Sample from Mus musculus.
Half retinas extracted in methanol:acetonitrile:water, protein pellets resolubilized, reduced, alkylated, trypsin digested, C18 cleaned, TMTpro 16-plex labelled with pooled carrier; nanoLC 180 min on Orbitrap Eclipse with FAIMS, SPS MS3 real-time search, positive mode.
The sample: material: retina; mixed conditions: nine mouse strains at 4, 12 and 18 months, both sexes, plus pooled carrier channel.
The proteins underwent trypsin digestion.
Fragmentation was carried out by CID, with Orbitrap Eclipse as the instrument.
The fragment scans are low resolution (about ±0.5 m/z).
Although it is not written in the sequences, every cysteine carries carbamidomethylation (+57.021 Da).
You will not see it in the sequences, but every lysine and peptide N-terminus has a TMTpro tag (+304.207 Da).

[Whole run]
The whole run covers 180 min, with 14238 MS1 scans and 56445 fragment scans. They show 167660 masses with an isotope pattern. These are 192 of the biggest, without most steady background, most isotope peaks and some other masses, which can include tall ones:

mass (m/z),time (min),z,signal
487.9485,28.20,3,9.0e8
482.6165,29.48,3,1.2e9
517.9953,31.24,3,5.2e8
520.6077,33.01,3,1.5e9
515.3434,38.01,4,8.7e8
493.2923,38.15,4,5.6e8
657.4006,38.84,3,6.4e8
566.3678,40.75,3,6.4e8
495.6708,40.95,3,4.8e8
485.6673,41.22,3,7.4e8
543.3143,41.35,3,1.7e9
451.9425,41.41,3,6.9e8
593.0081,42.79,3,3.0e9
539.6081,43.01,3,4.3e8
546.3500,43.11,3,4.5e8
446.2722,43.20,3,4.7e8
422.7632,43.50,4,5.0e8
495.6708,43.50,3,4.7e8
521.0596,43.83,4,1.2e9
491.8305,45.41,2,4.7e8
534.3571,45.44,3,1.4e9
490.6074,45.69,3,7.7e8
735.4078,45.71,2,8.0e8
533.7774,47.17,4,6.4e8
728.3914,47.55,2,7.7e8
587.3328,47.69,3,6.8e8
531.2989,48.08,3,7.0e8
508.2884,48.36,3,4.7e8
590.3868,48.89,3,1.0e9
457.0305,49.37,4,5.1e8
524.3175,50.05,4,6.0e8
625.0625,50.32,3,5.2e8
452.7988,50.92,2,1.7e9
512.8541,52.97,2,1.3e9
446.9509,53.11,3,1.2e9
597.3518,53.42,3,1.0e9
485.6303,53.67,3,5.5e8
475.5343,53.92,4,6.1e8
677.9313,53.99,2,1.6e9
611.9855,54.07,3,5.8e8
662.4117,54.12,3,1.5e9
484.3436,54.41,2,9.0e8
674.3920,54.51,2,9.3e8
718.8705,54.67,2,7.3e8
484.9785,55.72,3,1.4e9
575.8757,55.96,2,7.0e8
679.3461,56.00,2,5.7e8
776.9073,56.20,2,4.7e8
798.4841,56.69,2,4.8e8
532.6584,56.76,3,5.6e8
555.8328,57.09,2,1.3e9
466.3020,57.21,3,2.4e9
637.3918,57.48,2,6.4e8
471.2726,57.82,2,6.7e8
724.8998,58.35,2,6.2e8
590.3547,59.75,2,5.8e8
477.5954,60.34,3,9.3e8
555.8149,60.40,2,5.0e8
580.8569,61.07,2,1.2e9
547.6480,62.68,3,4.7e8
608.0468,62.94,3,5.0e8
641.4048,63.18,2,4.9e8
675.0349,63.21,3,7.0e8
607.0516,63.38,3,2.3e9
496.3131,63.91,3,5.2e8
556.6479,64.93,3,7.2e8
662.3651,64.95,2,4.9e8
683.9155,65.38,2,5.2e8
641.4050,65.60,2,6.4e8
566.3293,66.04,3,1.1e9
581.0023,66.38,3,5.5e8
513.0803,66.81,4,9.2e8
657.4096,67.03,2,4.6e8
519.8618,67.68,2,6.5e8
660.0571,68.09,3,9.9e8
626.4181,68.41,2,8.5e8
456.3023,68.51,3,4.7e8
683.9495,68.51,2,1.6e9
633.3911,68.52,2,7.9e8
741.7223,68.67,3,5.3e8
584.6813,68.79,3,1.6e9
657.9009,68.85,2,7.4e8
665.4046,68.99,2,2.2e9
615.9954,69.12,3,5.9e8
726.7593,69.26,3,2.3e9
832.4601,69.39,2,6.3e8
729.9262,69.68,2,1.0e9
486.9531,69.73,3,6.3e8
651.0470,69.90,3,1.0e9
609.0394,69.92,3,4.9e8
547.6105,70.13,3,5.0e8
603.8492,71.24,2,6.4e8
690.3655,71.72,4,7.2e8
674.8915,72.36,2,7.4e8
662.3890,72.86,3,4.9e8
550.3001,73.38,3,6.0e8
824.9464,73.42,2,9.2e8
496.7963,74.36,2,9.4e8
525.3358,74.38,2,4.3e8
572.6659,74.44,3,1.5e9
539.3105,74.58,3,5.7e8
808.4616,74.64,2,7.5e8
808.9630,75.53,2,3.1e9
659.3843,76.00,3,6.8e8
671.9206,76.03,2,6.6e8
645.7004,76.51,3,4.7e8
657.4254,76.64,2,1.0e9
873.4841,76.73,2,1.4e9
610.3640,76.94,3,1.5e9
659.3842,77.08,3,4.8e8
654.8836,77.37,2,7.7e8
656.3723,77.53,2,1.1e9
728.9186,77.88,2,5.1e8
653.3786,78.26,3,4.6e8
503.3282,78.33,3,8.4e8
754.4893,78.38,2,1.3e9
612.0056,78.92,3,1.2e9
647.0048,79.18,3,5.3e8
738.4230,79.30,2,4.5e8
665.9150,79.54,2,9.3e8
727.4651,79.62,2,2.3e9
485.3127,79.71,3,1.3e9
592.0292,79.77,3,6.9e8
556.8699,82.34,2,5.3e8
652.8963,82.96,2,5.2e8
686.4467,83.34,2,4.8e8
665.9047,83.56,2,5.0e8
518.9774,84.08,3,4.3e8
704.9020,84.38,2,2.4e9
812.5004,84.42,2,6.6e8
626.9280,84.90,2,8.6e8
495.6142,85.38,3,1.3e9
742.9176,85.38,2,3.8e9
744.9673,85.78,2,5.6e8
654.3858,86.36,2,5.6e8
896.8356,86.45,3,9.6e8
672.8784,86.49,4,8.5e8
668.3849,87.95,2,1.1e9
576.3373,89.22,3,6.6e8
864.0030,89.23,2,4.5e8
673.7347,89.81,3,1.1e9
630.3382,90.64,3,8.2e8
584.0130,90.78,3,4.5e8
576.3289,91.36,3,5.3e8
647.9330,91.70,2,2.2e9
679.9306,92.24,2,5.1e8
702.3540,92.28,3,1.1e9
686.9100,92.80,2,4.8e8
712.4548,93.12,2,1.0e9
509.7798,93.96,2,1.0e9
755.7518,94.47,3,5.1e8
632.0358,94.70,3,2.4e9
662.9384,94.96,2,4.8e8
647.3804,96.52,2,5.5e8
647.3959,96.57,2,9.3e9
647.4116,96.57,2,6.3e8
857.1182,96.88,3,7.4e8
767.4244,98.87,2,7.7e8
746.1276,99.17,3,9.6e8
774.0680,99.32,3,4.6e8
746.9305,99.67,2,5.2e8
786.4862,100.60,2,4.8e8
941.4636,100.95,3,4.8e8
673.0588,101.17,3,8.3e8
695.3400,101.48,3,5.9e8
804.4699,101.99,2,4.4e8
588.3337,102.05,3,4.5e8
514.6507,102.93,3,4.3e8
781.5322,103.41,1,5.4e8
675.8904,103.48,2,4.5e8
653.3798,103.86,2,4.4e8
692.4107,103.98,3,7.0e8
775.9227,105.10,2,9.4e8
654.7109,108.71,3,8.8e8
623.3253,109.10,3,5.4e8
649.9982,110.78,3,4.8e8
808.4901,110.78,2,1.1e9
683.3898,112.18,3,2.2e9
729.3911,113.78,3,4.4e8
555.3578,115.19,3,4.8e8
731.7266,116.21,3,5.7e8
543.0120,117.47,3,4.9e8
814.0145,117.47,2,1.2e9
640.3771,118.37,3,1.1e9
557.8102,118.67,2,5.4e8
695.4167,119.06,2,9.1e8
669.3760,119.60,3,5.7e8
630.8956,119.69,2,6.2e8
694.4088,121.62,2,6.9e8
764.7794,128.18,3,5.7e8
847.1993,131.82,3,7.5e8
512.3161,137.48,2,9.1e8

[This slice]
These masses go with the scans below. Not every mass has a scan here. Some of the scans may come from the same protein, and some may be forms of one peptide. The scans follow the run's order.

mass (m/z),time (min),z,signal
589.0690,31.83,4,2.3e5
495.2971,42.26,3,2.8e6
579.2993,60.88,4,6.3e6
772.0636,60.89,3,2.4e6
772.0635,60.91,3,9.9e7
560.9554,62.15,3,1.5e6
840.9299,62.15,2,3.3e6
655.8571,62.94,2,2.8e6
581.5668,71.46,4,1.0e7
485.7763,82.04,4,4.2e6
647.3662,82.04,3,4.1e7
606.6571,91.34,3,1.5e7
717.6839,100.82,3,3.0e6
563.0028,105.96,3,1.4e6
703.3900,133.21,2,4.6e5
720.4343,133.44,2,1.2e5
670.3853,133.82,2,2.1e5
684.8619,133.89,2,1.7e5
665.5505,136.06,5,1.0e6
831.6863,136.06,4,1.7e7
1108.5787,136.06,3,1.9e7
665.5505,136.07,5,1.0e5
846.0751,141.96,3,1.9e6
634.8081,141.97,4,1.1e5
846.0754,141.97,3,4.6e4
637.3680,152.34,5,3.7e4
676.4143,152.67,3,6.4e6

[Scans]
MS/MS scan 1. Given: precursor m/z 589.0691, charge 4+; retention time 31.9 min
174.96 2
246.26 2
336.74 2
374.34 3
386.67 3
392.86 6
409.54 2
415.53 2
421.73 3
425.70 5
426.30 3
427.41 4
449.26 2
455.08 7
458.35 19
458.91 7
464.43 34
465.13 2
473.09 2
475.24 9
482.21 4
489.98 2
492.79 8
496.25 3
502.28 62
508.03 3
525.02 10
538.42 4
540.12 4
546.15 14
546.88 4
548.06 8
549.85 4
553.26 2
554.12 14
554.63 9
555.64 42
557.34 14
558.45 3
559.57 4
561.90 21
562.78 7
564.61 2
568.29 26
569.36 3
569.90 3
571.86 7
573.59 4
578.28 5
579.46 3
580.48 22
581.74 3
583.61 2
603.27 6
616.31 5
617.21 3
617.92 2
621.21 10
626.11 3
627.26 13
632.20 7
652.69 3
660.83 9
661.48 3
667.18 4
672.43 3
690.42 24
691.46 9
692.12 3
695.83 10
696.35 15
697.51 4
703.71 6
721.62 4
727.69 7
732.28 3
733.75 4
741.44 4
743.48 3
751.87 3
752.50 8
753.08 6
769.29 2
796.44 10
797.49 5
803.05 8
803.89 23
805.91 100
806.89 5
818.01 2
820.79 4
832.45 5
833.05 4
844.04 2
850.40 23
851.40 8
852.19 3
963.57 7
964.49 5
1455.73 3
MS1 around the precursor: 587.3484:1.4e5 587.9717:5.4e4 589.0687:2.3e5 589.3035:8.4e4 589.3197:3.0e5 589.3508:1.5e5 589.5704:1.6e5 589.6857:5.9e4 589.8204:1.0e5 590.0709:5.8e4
Peak labels: y2 at 246.26, y3 at 374.34, y4 at 475.24, y5 at 603.27, y6 at 690.42, y7 at 850.40, y7^2 at 425.70, y8 at 963.57, y8^2 at 482.21, y9^2 at 546.15, b7^2 at 696.35, b7^3 at 464.43, b8^2 at 752.50, b9^3 at 555.64, b11^3 at 627.26, b12^3 at 660.83, y6-H2O at 672.43, y4-NH3 or b7-H2O^3 at 458.35, b3^2 or b8^3 at 502.28, y6 M+1 at 691.46, y7 M+1 at 851.40, y8 M+1 at 964.49
Best match: KHEATSQLCSQTQAR
Estimated probability: 99%

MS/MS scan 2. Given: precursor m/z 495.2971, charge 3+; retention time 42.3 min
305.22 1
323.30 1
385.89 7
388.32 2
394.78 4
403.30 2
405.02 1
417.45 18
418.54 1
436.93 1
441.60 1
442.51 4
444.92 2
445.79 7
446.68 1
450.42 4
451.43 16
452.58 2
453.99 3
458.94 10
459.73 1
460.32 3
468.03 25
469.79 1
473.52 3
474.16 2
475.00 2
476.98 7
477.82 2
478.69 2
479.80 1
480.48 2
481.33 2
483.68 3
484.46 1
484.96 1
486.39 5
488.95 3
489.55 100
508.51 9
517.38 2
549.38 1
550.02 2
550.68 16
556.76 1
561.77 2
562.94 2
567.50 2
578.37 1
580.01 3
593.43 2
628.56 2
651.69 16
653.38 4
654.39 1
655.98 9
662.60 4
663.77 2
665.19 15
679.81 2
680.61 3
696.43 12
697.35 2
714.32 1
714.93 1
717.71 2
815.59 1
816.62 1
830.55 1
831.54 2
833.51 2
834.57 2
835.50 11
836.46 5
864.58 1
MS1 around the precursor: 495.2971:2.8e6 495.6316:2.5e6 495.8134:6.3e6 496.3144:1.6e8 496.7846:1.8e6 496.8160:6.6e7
Peak labels: y1 at 451.43, y2 at 550.68, y3 at 651.69, b3 at 696.43, b4^2 at 417.45, b5^2 at 468.03, b6^2 at 517.38, b5-H2O^2 at 458.94, b6-H2O^2 at 508.51, prec-H2O^3 at 489.55, y1 M+1 at 452.58, b3 M+1 at 697.35
Best match: YVEHTVK
Estimated probability: 98%

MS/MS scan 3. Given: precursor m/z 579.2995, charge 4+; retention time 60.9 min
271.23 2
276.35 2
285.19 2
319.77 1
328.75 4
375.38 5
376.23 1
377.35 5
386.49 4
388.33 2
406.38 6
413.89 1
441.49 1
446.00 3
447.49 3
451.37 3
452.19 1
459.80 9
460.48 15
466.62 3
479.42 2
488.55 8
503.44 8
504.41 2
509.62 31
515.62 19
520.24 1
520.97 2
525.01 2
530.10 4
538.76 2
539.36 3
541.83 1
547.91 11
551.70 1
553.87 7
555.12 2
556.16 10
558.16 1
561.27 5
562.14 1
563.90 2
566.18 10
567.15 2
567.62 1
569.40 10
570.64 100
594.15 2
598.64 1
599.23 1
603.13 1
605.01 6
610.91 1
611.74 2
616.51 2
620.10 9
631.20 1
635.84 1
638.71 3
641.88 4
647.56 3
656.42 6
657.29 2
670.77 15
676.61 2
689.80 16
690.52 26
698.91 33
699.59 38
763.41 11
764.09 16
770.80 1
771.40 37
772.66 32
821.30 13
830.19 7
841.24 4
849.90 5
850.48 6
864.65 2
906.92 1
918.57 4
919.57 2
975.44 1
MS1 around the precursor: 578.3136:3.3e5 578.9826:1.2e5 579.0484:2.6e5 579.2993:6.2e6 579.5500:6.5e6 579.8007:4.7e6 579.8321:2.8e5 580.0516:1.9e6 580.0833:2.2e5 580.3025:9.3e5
Peak labels: y3 at 375.38, y4 at 503.44, y5 at 616.51, y10^2 at 556.16, y11^2 at 620.10, y12^2 at 670.77, y13^2 at 698.91, y14^2 at 772.66, y14^3 at 515.62, y15^2 at 830.19, b1 at 406.38, b2 at 569.40, b3 at 656.42, b4 at 771.40, b5 at 918.57, b5^2 at 459.80, b6^2 at 488.55, b13^2 at 849.90, y14-H2O^2 at 763.41, y3 M+1 at 376.23, y4 M+1 at 504.41, b3 M+1 at 657.29, b5 M+1 at 919.57
Best match: TYSDFGTQAHTGQLQSIR
Estimated probability: 99%

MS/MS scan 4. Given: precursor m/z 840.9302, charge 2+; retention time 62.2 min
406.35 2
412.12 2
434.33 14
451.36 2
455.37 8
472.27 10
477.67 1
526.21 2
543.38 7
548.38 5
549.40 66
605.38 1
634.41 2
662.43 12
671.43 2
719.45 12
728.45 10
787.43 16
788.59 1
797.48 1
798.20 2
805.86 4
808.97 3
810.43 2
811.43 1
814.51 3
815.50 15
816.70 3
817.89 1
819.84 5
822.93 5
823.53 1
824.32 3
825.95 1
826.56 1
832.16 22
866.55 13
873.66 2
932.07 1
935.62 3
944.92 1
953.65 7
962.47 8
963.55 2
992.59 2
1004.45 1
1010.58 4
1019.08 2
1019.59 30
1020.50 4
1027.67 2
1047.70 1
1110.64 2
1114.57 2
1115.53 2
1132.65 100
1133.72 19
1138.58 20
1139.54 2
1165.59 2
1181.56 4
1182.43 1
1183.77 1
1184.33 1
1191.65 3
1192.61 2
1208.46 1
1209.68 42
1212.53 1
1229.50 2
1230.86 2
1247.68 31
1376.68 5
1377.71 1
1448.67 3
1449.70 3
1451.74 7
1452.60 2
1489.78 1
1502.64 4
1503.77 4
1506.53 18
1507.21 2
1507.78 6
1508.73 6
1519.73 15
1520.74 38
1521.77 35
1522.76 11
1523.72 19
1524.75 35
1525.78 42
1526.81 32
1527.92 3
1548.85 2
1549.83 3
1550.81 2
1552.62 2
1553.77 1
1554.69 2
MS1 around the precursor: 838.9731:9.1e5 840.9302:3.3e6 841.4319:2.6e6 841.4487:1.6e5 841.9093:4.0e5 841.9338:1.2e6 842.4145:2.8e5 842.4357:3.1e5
Peak labels: y4 at 472.27, y5 at 543.38, y7 at 728.45, y8 at 815.50, y9 at 962.47, y10 at 1019.59, y11 at 1132.65, y12 at 1247.68, b1 at 434.33, b2 at 549.40, b3 at 662.43, b4 at 719.45, b5 at 866.55, b6 at 953.65, b7 at 1010.58, b8 at 1138.58, b9 at 1209.68, y4-NH3 at 455.37, y11-H2O at 1114.57, b6-H2O at 935.62, b9-H2O at 1191.65, a1 at 406.35, a3 at 634.41, prec-H2O^2 at 832.16, y8 M+1 at 816.70, y9 M+1 at 963.55, y10 M+1 at 1020.50, y11-H2O M+1 at 1115.53, y11 M+1 at 1133.72, b8 M+1 at 1139.54
Best match: EDLGFSGQAPAER
Estimated probability: 99%

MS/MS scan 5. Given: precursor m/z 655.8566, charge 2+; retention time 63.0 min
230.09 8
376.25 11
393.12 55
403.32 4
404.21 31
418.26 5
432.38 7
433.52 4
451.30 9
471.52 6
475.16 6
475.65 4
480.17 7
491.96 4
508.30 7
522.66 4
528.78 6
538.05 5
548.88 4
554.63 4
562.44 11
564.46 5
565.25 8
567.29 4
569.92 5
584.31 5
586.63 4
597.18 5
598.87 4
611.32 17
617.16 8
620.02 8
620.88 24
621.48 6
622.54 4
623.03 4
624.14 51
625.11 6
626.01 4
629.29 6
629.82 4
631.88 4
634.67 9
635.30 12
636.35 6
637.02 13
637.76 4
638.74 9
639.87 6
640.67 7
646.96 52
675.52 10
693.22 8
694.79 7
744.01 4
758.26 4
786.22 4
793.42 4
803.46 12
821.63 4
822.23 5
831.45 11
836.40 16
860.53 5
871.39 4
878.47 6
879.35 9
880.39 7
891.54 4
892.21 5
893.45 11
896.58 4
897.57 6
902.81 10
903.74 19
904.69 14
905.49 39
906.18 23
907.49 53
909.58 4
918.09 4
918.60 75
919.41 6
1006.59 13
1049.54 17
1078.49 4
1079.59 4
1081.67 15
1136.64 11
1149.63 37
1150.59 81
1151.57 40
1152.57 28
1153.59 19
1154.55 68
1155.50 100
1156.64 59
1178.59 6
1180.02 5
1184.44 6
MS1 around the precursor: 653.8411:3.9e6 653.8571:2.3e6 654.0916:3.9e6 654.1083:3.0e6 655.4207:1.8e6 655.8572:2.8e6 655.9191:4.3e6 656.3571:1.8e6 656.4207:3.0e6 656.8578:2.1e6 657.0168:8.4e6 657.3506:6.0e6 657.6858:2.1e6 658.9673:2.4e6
Peak labels: y3 at 393.12, y4 at 508.30, y7 at 836.40, y8 at 907.49, b1 at 404.21, b3 at 562.44, b4 at 675.52, b5 at 803.46, b6 at 918.60, b7 at 1049.54, b8 at 1136.64, a1 at 376.25, prec-H2O^2 at 646.96, b6 M+1 at 919.41
Best match: VASLQDMSR
Estimated probability: 99%

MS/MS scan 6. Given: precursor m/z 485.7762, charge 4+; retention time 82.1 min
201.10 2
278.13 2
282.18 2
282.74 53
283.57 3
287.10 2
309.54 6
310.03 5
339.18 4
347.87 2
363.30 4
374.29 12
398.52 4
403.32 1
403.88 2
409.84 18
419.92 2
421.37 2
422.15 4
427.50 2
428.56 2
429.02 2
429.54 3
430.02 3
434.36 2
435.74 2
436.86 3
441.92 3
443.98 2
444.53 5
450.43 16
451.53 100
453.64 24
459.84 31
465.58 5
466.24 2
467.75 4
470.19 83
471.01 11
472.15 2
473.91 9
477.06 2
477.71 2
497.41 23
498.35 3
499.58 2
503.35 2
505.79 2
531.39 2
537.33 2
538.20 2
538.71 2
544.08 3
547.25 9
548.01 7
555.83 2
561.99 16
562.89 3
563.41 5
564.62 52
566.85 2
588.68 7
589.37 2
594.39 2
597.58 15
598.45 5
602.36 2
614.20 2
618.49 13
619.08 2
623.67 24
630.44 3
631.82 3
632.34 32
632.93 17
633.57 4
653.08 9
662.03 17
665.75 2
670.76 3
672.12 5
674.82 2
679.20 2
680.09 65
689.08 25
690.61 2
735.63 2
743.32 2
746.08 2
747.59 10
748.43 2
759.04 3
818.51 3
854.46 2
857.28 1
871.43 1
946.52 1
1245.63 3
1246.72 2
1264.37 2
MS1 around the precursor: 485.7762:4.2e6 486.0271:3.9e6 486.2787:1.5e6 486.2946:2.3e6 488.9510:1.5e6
Peak labels: y1 at 451.53, y2 at 564.62, y2^2 at 282.74, y7^2 at 561.99, y8^2 at 597.58, y9^2 at 662.03, b1 at 434.36, b2 at 547.25, b3 at 618.49, b4 at 747.59, b5 at 818.51, b5^2 at 409.84, b6^2 at 473.91, b9^2 at 632.34, y9-H2O^2 at 653.08, b9-H2O^2 at 623.67, b10-H2O^2 at 680.09, b4 M+1 at 748.43
Best match: ELAEAQDDSILK
Estimated probability: 99%

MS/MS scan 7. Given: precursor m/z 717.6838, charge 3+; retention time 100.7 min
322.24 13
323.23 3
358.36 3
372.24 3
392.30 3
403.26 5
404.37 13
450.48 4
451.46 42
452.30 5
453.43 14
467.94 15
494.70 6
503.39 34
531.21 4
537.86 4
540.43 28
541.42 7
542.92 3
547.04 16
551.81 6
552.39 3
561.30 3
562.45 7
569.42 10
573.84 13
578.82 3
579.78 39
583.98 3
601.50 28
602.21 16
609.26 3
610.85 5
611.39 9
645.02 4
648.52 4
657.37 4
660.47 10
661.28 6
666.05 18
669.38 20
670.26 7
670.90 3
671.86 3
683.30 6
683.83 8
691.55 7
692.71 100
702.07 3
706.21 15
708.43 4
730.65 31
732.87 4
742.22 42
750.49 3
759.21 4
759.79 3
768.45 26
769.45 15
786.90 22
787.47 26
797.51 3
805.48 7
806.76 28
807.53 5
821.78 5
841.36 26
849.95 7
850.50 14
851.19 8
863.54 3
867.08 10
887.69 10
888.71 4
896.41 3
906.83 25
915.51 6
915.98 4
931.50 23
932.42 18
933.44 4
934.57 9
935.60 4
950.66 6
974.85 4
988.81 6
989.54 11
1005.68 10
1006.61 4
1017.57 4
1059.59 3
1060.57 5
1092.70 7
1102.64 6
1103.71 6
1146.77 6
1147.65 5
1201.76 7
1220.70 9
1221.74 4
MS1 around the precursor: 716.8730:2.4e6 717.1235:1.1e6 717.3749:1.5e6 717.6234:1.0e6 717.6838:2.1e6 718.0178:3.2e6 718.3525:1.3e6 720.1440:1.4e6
Peak labels: y2 at 322.24, y3 at 453.43, y4 at 540.43, y5 at 669.38, y6 at 768.45, y7 at 931.50, y8 at 1059.59, y9^2 at 573.84, b1 at 404.37, b3 at 562.45, b5 at 805.48, b6 at 934.57, b6^2 at 467.94, b7 at 1005.68, b7^2 at 503.39, b8 at 1092.70, b8^2 at 547.04, b9 at 1220.70, b10^2 at 692.71, b11^2 at 742.22, b12^2 at 806.76, b14^2 at 915.51, b5-H2O at 787.47, y4 M+1 at 541.42, y5 M+1 at 670.26, y6 M+1 at 769.45, b6 M+1 at 935.60, b7 M+1 at 1006.61, b9 M+1 at 1221.74
Best match: VTGNEEASQYVESMFR
Estimated probability: 99%

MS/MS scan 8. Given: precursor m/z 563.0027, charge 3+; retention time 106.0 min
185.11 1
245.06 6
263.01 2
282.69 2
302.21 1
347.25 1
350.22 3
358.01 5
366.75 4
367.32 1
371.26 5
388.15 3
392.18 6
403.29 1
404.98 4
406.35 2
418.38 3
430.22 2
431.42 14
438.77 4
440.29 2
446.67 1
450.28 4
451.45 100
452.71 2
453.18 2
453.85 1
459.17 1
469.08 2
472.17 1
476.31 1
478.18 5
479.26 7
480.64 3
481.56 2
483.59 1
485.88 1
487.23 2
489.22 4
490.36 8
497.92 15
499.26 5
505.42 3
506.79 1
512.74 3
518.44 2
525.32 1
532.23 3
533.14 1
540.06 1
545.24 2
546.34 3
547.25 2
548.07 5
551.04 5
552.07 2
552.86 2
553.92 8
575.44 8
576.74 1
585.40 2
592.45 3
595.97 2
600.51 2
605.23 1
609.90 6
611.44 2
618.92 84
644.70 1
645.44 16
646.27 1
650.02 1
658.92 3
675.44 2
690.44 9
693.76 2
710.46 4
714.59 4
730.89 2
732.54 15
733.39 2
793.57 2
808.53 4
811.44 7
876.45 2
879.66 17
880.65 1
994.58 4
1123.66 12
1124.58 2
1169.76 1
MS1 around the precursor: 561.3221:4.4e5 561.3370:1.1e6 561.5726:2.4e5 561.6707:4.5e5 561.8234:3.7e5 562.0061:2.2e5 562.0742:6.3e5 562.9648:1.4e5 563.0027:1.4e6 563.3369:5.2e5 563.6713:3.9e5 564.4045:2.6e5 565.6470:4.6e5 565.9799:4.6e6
Peak labels: y1 at 451.45, y4 at 808.53, y4^2 at 404.98, b1 at 418.38, b3 at 645.44, b4 at 732.54, b4^2 at 366.75, b5 at 879.66, b5^2 at 440.29, b6 at 994.58, b6^2 at 497.92, b7 at 1123.66, b8^2 at 618.92, b5-H2O^2 at 431.42, b8-H2O^2 at 609.90, b3 M+1 at 646.27, b4 M+1 at 733.39, b5 M+1 at 880.65, b7 M+1 at 1124.58
Best match: INISFDELK
Estimated probability: 99%

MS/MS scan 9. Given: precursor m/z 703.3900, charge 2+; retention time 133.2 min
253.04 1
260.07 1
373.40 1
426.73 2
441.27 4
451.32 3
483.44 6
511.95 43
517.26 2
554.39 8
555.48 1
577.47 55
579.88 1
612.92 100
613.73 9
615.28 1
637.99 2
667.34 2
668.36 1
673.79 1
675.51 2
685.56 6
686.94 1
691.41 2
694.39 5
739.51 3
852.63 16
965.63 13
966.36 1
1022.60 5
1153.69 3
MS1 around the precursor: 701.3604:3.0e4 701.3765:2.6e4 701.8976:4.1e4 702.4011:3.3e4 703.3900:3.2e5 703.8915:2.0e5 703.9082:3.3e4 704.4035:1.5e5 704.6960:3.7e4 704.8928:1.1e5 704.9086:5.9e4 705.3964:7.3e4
Peak labels: y4 at 441.27, y5 at 554.39, y6 at 667.34, b4 at 739.51, b5 at 852.63, b6 at 965.63, b7 at 1022.60, b8 at 1153.69, prec-H2O^2 at 694.39, y6 M+1 at 668.36
Best match: YSALIIGMAY
Estimated probability: 99%

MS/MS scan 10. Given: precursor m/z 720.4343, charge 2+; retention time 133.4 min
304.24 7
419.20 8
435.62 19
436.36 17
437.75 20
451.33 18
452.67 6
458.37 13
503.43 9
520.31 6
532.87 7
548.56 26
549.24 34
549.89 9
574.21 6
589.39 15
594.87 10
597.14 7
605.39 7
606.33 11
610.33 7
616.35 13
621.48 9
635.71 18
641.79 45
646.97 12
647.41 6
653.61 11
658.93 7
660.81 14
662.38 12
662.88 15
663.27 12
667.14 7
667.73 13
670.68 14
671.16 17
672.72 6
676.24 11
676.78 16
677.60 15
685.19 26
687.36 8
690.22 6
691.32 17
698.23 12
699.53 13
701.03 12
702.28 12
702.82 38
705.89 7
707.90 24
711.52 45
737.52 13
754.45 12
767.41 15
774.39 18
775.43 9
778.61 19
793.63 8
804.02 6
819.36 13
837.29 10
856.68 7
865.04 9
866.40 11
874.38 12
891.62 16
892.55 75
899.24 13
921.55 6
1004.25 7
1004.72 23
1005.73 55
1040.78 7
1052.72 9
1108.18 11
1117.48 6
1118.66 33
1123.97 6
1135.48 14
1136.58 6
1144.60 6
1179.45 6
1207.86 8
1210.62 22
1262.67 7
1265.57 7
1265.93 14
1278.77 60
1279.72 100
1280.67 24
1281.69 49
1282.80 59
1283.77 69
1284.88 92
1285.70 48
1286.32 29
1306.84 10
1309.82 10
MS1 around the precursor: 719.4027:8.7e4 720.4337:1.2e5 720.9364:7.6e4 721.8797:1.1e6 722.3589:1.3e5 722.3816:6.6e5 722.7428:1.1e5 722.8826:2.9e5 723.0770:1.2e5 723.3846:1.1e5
Peak labels: y3 at 435.62, y4 at 548.56, y6 at 778.61, y7 at 891.62, y8 at 1004.72, b1 at 436.36, b2 at 549.24, b3 at 662.38, b5 at 892.55, b6 at 1005.73, b7 at 1118.66, b8 at 1265.93, y2-H2O at 304.24, prec-H2O^2 at 711.52
Best match: MILTEILFR
Estimated probability: 99%

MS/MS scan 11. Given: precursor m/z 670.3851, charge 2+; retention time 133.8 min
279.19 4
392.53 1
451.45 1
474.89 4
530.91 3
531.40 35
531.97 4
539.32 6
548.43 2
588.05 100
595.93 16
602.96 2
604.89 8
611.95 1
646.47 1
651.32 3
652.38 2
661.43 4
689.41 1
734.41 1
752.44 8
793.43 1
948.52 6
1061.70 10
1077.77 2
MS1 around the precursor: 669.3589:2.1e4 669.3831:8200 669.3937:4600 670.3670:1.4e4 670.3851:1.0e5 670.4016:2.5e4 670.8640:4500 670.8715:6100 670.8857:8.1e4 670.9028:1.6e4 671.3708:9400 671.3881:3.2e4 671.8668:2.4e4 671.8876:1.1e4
Peak labels: y2 at 279.19, b3 at 651.32, b4 at 752.44, b7 at 1061.70, b4-H2O at 734.41, prec-H2O^2 at 661.43
Best match: SCVTPVLLF
Estimated probability: 98%

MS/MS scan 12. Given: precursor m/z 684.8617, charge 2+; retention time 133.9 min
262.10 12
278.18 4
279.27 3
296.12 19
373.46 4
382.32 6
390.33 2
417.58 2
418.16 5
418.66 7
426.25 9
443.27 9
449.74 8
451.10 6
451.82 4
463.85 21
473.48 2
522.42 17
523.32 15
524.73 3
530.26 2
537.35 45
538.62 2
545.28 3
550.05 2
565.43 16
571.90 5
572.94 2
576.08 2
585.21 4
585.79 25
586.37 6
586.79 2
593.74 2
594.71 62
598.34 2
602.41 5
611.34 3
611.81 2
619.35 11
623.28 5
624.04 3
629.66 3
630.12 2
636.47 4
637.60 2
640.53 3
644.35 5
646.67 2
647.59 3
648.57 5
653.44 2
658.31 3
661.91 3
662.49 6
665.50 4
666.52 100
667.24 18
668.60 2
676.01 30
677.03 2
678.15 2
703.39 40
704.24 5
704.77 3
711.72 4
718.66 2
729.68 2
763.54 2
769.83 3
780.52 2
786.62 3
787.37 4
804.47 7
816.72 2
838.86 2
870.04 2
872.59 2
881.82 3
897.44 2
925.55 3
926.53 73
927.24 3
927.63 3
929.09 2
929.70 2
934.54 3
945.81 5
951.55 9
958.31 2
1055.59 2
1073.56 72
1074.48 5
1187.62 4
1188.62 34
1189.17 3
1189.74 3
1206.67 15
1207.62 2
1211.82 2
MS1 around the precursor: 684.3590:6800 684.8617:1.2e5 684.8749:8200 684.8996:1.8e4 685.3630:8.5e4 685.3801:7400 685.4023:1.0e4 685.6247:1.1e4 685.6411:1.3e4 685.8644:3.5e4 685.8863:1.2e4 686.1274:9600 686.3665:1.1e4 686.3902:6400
Peak labels: y2 at 296.12, y3 at 443.27, y5 at 703.39, y6 at 804.47, y7 at 951.55, b2 at 565.43, b3 at 666.52, b4 at 763.54, b5 at 926.53, b6 at 1073.56, b7 at 1187.62, y2-H2O at 278.18, y3-NH3 at 426.25, y6-NH3 at 787.37, y7-NH3 at 934.54, b3-H2O at 648.57, a1 at 390.33, a2 at 537.35, prec-H2O^2 at 676.01, y5 M+1 at 704.24, b6 M+1 at 1074.48
Best match: IFTPYFNY
Estimated probability: 99%

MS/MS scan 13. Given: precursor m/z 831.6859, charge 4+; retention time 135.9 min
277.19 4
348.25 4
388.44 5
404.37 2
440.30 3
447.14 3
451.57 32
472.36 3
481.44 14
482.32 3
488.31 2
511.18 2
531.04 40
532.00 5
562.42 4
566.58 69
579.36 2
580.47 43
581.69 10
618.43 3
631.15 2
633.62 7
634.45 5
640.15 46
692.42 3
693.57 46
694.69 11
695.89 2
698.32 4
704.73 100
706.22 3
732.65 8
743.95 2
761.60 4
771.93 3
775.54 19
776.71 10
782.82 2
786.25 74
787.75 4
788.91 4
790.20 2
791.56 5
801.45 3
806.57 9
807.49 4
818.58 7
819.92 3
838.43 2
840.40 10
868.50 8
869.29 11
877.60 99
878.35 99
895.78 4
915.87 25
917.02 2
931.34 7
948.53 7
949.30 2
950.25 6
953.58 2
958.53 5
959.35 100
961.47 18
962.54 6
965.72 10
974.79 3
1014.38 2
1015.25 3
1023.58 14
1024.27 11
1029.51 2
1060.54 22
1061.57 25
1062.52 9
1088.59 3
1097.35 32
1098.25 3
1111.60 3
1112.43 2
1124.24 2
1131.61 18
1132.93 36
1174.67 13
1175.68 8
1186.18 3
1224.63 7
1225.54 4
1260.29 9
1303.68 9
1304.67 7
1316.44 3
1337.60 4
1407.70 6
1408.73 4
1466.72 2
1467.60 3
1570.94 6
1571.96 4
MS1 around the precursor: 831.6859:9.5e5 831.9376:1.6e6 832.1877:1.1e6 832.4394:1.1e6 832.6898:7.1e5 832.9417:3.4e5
Peak labels: y1 at 451.57, y2 at 580.47, y3 at 693.57, y4 at 806.57, y5 at 953.58, y12^2 at 877.60, y13^2 at 959.35, y14^2 at 1023.58, y15^2 at 1097.35, y16^2 at 1132.93, b1 at 404.37, b5 at 775.54, b6 at 961.47, b6^2 at 481.44, b7 at 1060.54, b7^2 at 531.04, b8 at 1131.61, b8^2 at 566.58, b9^2 at 640.15, b10 at 1407.70, b11 at 1570.94, b11^2 at 786.25, b14^2 at 965.72, b18^2 at 1186.18, b20^2 at 1316.44, y2-H2O at 562.42, b4 or b10^2 at 704.73, y3 M+1 at 694.69, b5 M+1 at 776.71, y4 M+1 at 807.49, b6 M+1 at 962.54, b10 M+1 at 1408.73, b11 M+1 at 1571.96
Best match: VENGAWVAFEYPDFQGQQFILEK
Estimated probability: 99%

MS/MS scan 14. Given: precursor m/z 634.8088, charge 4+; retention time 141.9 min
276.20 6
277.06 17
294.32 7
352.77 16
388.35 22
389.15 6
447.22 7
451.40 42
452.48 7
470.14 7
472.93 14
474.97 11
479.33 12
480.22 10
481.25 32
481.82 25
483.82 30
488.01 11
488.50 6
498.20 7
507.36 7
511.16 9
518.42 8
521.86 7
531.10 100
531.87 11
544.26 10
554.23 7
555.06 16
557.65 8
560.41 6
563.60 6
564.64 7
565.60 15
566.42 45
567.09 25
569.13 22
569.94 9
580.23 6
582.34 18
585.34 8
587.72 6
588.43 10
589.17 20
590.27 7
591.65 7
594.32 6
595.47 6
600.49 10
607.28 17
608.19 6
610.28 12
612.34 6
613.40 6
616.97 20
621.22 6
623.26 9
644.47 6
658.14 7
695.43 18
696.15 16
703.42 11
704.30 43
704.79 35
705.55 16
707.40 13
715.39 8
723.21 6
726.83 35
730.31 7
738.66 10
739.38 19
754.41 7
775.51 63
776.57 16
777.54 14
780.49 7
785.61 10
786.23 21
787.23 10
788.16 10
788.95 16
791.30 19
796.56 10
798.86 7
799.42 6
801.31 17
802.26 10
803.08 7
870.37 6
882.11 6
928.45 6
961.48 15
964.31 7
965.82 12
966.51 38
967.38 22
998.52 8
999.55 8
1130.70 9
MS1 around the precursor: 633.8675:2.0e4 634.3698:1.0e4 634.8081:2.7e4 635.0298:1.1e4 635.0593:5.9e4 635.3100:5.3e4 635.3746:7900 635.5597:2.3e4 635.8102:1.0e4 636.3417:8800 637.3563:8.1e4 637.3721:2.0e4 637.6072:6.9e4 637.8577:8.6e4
Against scan 13, the neutral mass is about 787.51 Da lighter. Shared peaks include scan 13's b5, b6, b7^2, b8^2, b11^2 and b14^2.
Peak labels: y2 at 294.32, y4 at 479.33, y5 at 607.28, y6 at 754.41, y8 at 966.51, b5 at 775.51, b6 at 961.48, b7^2 at 531.10, b8^2 at 566.42, b10^2 at 704.79, b11^2 at 786.23, b14^2 at 965.82, y2-H2O at 276.20, y5 M+1 at 608.19, b5 M+1 at 776.57, y8 M+1 at 967.38
Best match: VENGAWVAFEYPDFQGQQF
Estimated probability: 90%

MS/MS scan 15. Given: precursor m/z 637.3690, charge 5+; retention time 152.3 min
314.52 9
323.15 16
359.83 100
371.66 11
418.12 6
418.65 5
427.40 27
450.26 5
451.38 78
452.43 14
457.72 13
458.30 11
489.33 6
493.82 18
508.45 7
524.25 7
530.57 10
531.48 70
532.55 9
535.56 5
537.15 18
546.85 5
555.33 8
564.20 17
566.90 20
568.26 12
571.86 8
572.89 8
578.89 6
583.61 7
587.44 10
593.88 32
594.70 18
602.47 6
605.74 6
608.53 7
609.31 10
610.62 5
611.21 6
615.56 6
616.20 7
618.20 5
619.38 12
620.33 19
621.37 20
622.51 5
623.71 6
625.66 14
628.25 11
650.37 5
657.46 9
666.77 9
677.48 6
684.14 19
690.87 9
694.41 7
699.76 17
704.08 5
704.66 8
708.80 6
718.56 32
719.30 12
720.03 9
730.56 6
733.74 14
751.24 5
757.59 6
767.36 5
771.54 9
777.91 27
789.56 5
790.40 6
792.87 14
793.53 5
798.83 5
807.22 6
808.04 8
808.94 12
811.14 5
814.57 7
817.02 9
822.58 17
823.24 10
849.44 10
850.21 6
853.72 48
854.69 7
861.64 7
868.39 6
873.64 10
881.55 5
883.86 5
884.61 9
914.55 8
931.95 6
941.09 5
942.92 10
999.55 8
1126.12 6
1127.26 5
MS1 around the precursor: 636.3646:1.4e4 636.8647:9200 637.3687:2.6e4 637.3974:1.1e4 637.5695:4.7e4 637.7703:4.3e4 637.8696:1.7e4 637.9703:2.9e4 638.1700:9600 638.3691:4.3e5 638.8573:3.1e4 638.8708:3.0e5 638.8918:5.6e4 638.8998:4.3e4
Peak labels: y1 at 451.38, y3 at 621.37, y4 at 718.56, y4^2 at 359.83, y6 at 914.55, y8^2 at 537.15, y9^2 at 593.88, y14^2 at 873.64, b2 at 531.48, b5 at 853.72, b12^2 at 792.87, b15^2 at 942.92, y1 M+1 at 452.43, b2 M+1 at 532.55, y3 M+1 at 622.51, b5 M+1 at 854.69
Best match: IIPPQPMEGLGFLDALNSAPVPGIK
Estimated probability: 99%

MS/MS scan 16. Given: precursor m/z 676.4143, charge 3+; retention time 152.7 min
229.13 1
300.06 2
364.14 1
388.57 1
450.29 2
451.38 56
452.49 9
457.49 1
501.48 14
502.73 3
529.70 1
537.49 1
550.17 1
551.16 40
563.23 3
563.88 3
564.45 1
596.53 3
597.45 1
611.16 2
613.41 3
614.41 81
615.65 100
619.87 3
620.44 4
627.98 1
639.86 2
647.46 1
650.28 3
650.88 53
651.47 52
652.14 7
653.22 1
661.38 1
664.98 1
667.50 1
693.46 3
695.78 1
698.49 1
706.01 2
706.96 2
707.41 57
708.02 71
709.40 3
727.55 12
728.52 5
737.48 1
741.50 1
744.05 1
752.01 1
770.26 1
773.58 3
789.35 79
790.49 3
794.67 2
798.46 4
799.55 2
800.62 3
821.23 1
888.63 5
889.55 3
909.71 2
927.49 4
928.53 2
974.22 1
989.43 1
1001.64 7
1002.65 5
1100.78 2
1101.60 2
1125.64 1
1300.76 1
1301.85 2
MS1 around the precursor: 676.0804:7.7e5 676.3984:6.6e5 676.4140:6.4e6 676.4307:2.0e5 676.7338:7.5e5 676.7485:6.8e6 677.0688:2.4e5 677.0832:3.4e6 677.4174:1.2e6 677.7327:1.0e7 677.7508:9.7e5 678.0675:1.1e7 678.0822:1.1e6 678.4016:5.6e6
Peak labels: y1 at 451.38, y2 at 614.41, y3 at 727.55, y4 at 798.46, y5 at 927.49, b4 at 773.58, b5 at 888.63, b6 at 1001.64, b6^2 at 501.48, b7^2 at 551.16, b8^2 at 615.65, b9^2 at 650.88, b10^2 at 707.41, b11^2 at 789.35, y2-H2O at 596.53, y3-H2O at 709.40, y1 M+1 at 452.49, y2-H2O M+1 at 597.45, y3 M+1 at 728.52, y4 M+1 at 799.55, b5 M+1 at 889.55, y5 M+1 at 928.53, b6 M+1 at 1002.65
Best match: LELLDIVEAIYK
Estimated probability: 99%

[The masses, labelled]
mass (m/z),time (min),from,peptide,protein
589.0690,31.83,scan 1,KHEATSQLCSQTQAR,Syne1
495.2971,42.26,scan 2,YVEHTVK,Dnajc8
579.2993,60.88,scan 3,TYSDFGTQAHTGQLQSIR,Cryba2
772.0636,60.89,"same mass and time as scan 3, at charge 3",TYSDFGTQAHTGQLQSIR,Cryba2
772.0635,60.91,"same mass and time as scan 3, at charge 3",TYSDFGTQAHTGQLQSIR,Cryba2
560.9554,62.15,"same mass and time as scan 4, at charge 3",EDLGFSGQAPAER,Gpr37
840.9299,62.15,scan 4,EDLGFSGQAPAER,Gpr37
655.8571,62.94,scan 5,VASLQDMSR,Syne1
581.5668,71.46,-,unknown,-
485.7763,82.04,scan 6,ELAEAQDDSILK,Atp5me
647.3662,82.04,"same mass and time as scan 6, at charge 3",ELAEAQDDSILK,Atp5me
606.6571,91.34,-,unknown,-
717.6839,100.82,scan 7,VTGNEEASQYVESMFR,Guca1b
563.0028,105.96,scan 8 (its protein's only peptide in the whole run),INISFDELK,Alg11 (rests on one peptide)
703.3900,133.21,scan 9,YSALIIGMAY,Atp5me
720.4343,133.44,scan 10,MILTEILFR,Syne1
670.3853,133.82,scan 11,SCVTPVLLF,Gpr37
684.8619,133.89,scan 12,IFTPYFNY,Snx27
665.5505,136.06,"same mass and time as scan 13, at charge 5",VENGAWVAFEYPDFQGQQFILEK,Cryba2
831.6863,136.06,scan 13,VENGAWVAFEYPDFQGQQFILEK,Cryba2
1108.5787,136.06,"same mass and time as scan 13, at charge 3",VENGAWVAFEYPDFQGQQFILEK,Cryba2
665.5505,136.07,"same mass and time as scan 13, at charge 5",VENGAWVAFEYPDFQGQQFILEK,Cryba2
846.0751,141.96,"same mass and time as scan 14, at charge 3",VENGAWVAFEYPDFQGQQF,Cryba2
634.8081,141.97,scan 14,VENGAWVAFEYPDFQGQQF,Cryba2
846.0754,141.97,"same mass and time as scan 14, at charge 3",VENGAWVAFEYPDFQGQQF,Cryba2
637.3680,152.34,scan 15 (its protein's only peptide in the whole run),IIPPQPMEGLGFLDALNSAPVPGIK,Ppp1r10 (rests on one peptide)
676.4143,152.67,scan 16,LELLDIVEAIYK,Guca1b

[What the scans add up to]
- Scans 1, 5 and 10: 3 peptides of Nesprin-1 (Syne1, Q6ZWR6). These scans cover residues 2386-2400, 6644-6652 and 8611-8619 of its 8799 residues.
- Scans 3, 13 and 14: 3 peptides of Beta-crystallin A2 (Cryba2, Q9JJV1). These scans cover residues 50-72 and 176-193 of its 197 residues.
- Scans 4 and 11: 2 peptides of Prosaposin receptor GPR37 (Gpr37, Q9QY42). These scans cover residues 393-405 and 529-537 of its 600 residues.
- Scans 6 and 9: 2 peptides of ATP synthase F(0) complex subunit e, mitochondrial (Atp5me, Q06185). These scans cover residues 16-25 and 60-71 of its 71 residues.
- Scans 7 and 16: 2 peptides of Guanylyl cyclase-activating protein 2 (Guca1b, Q8VBV8). These scans cover residues 48-63 and 112-123 of its 201 residues.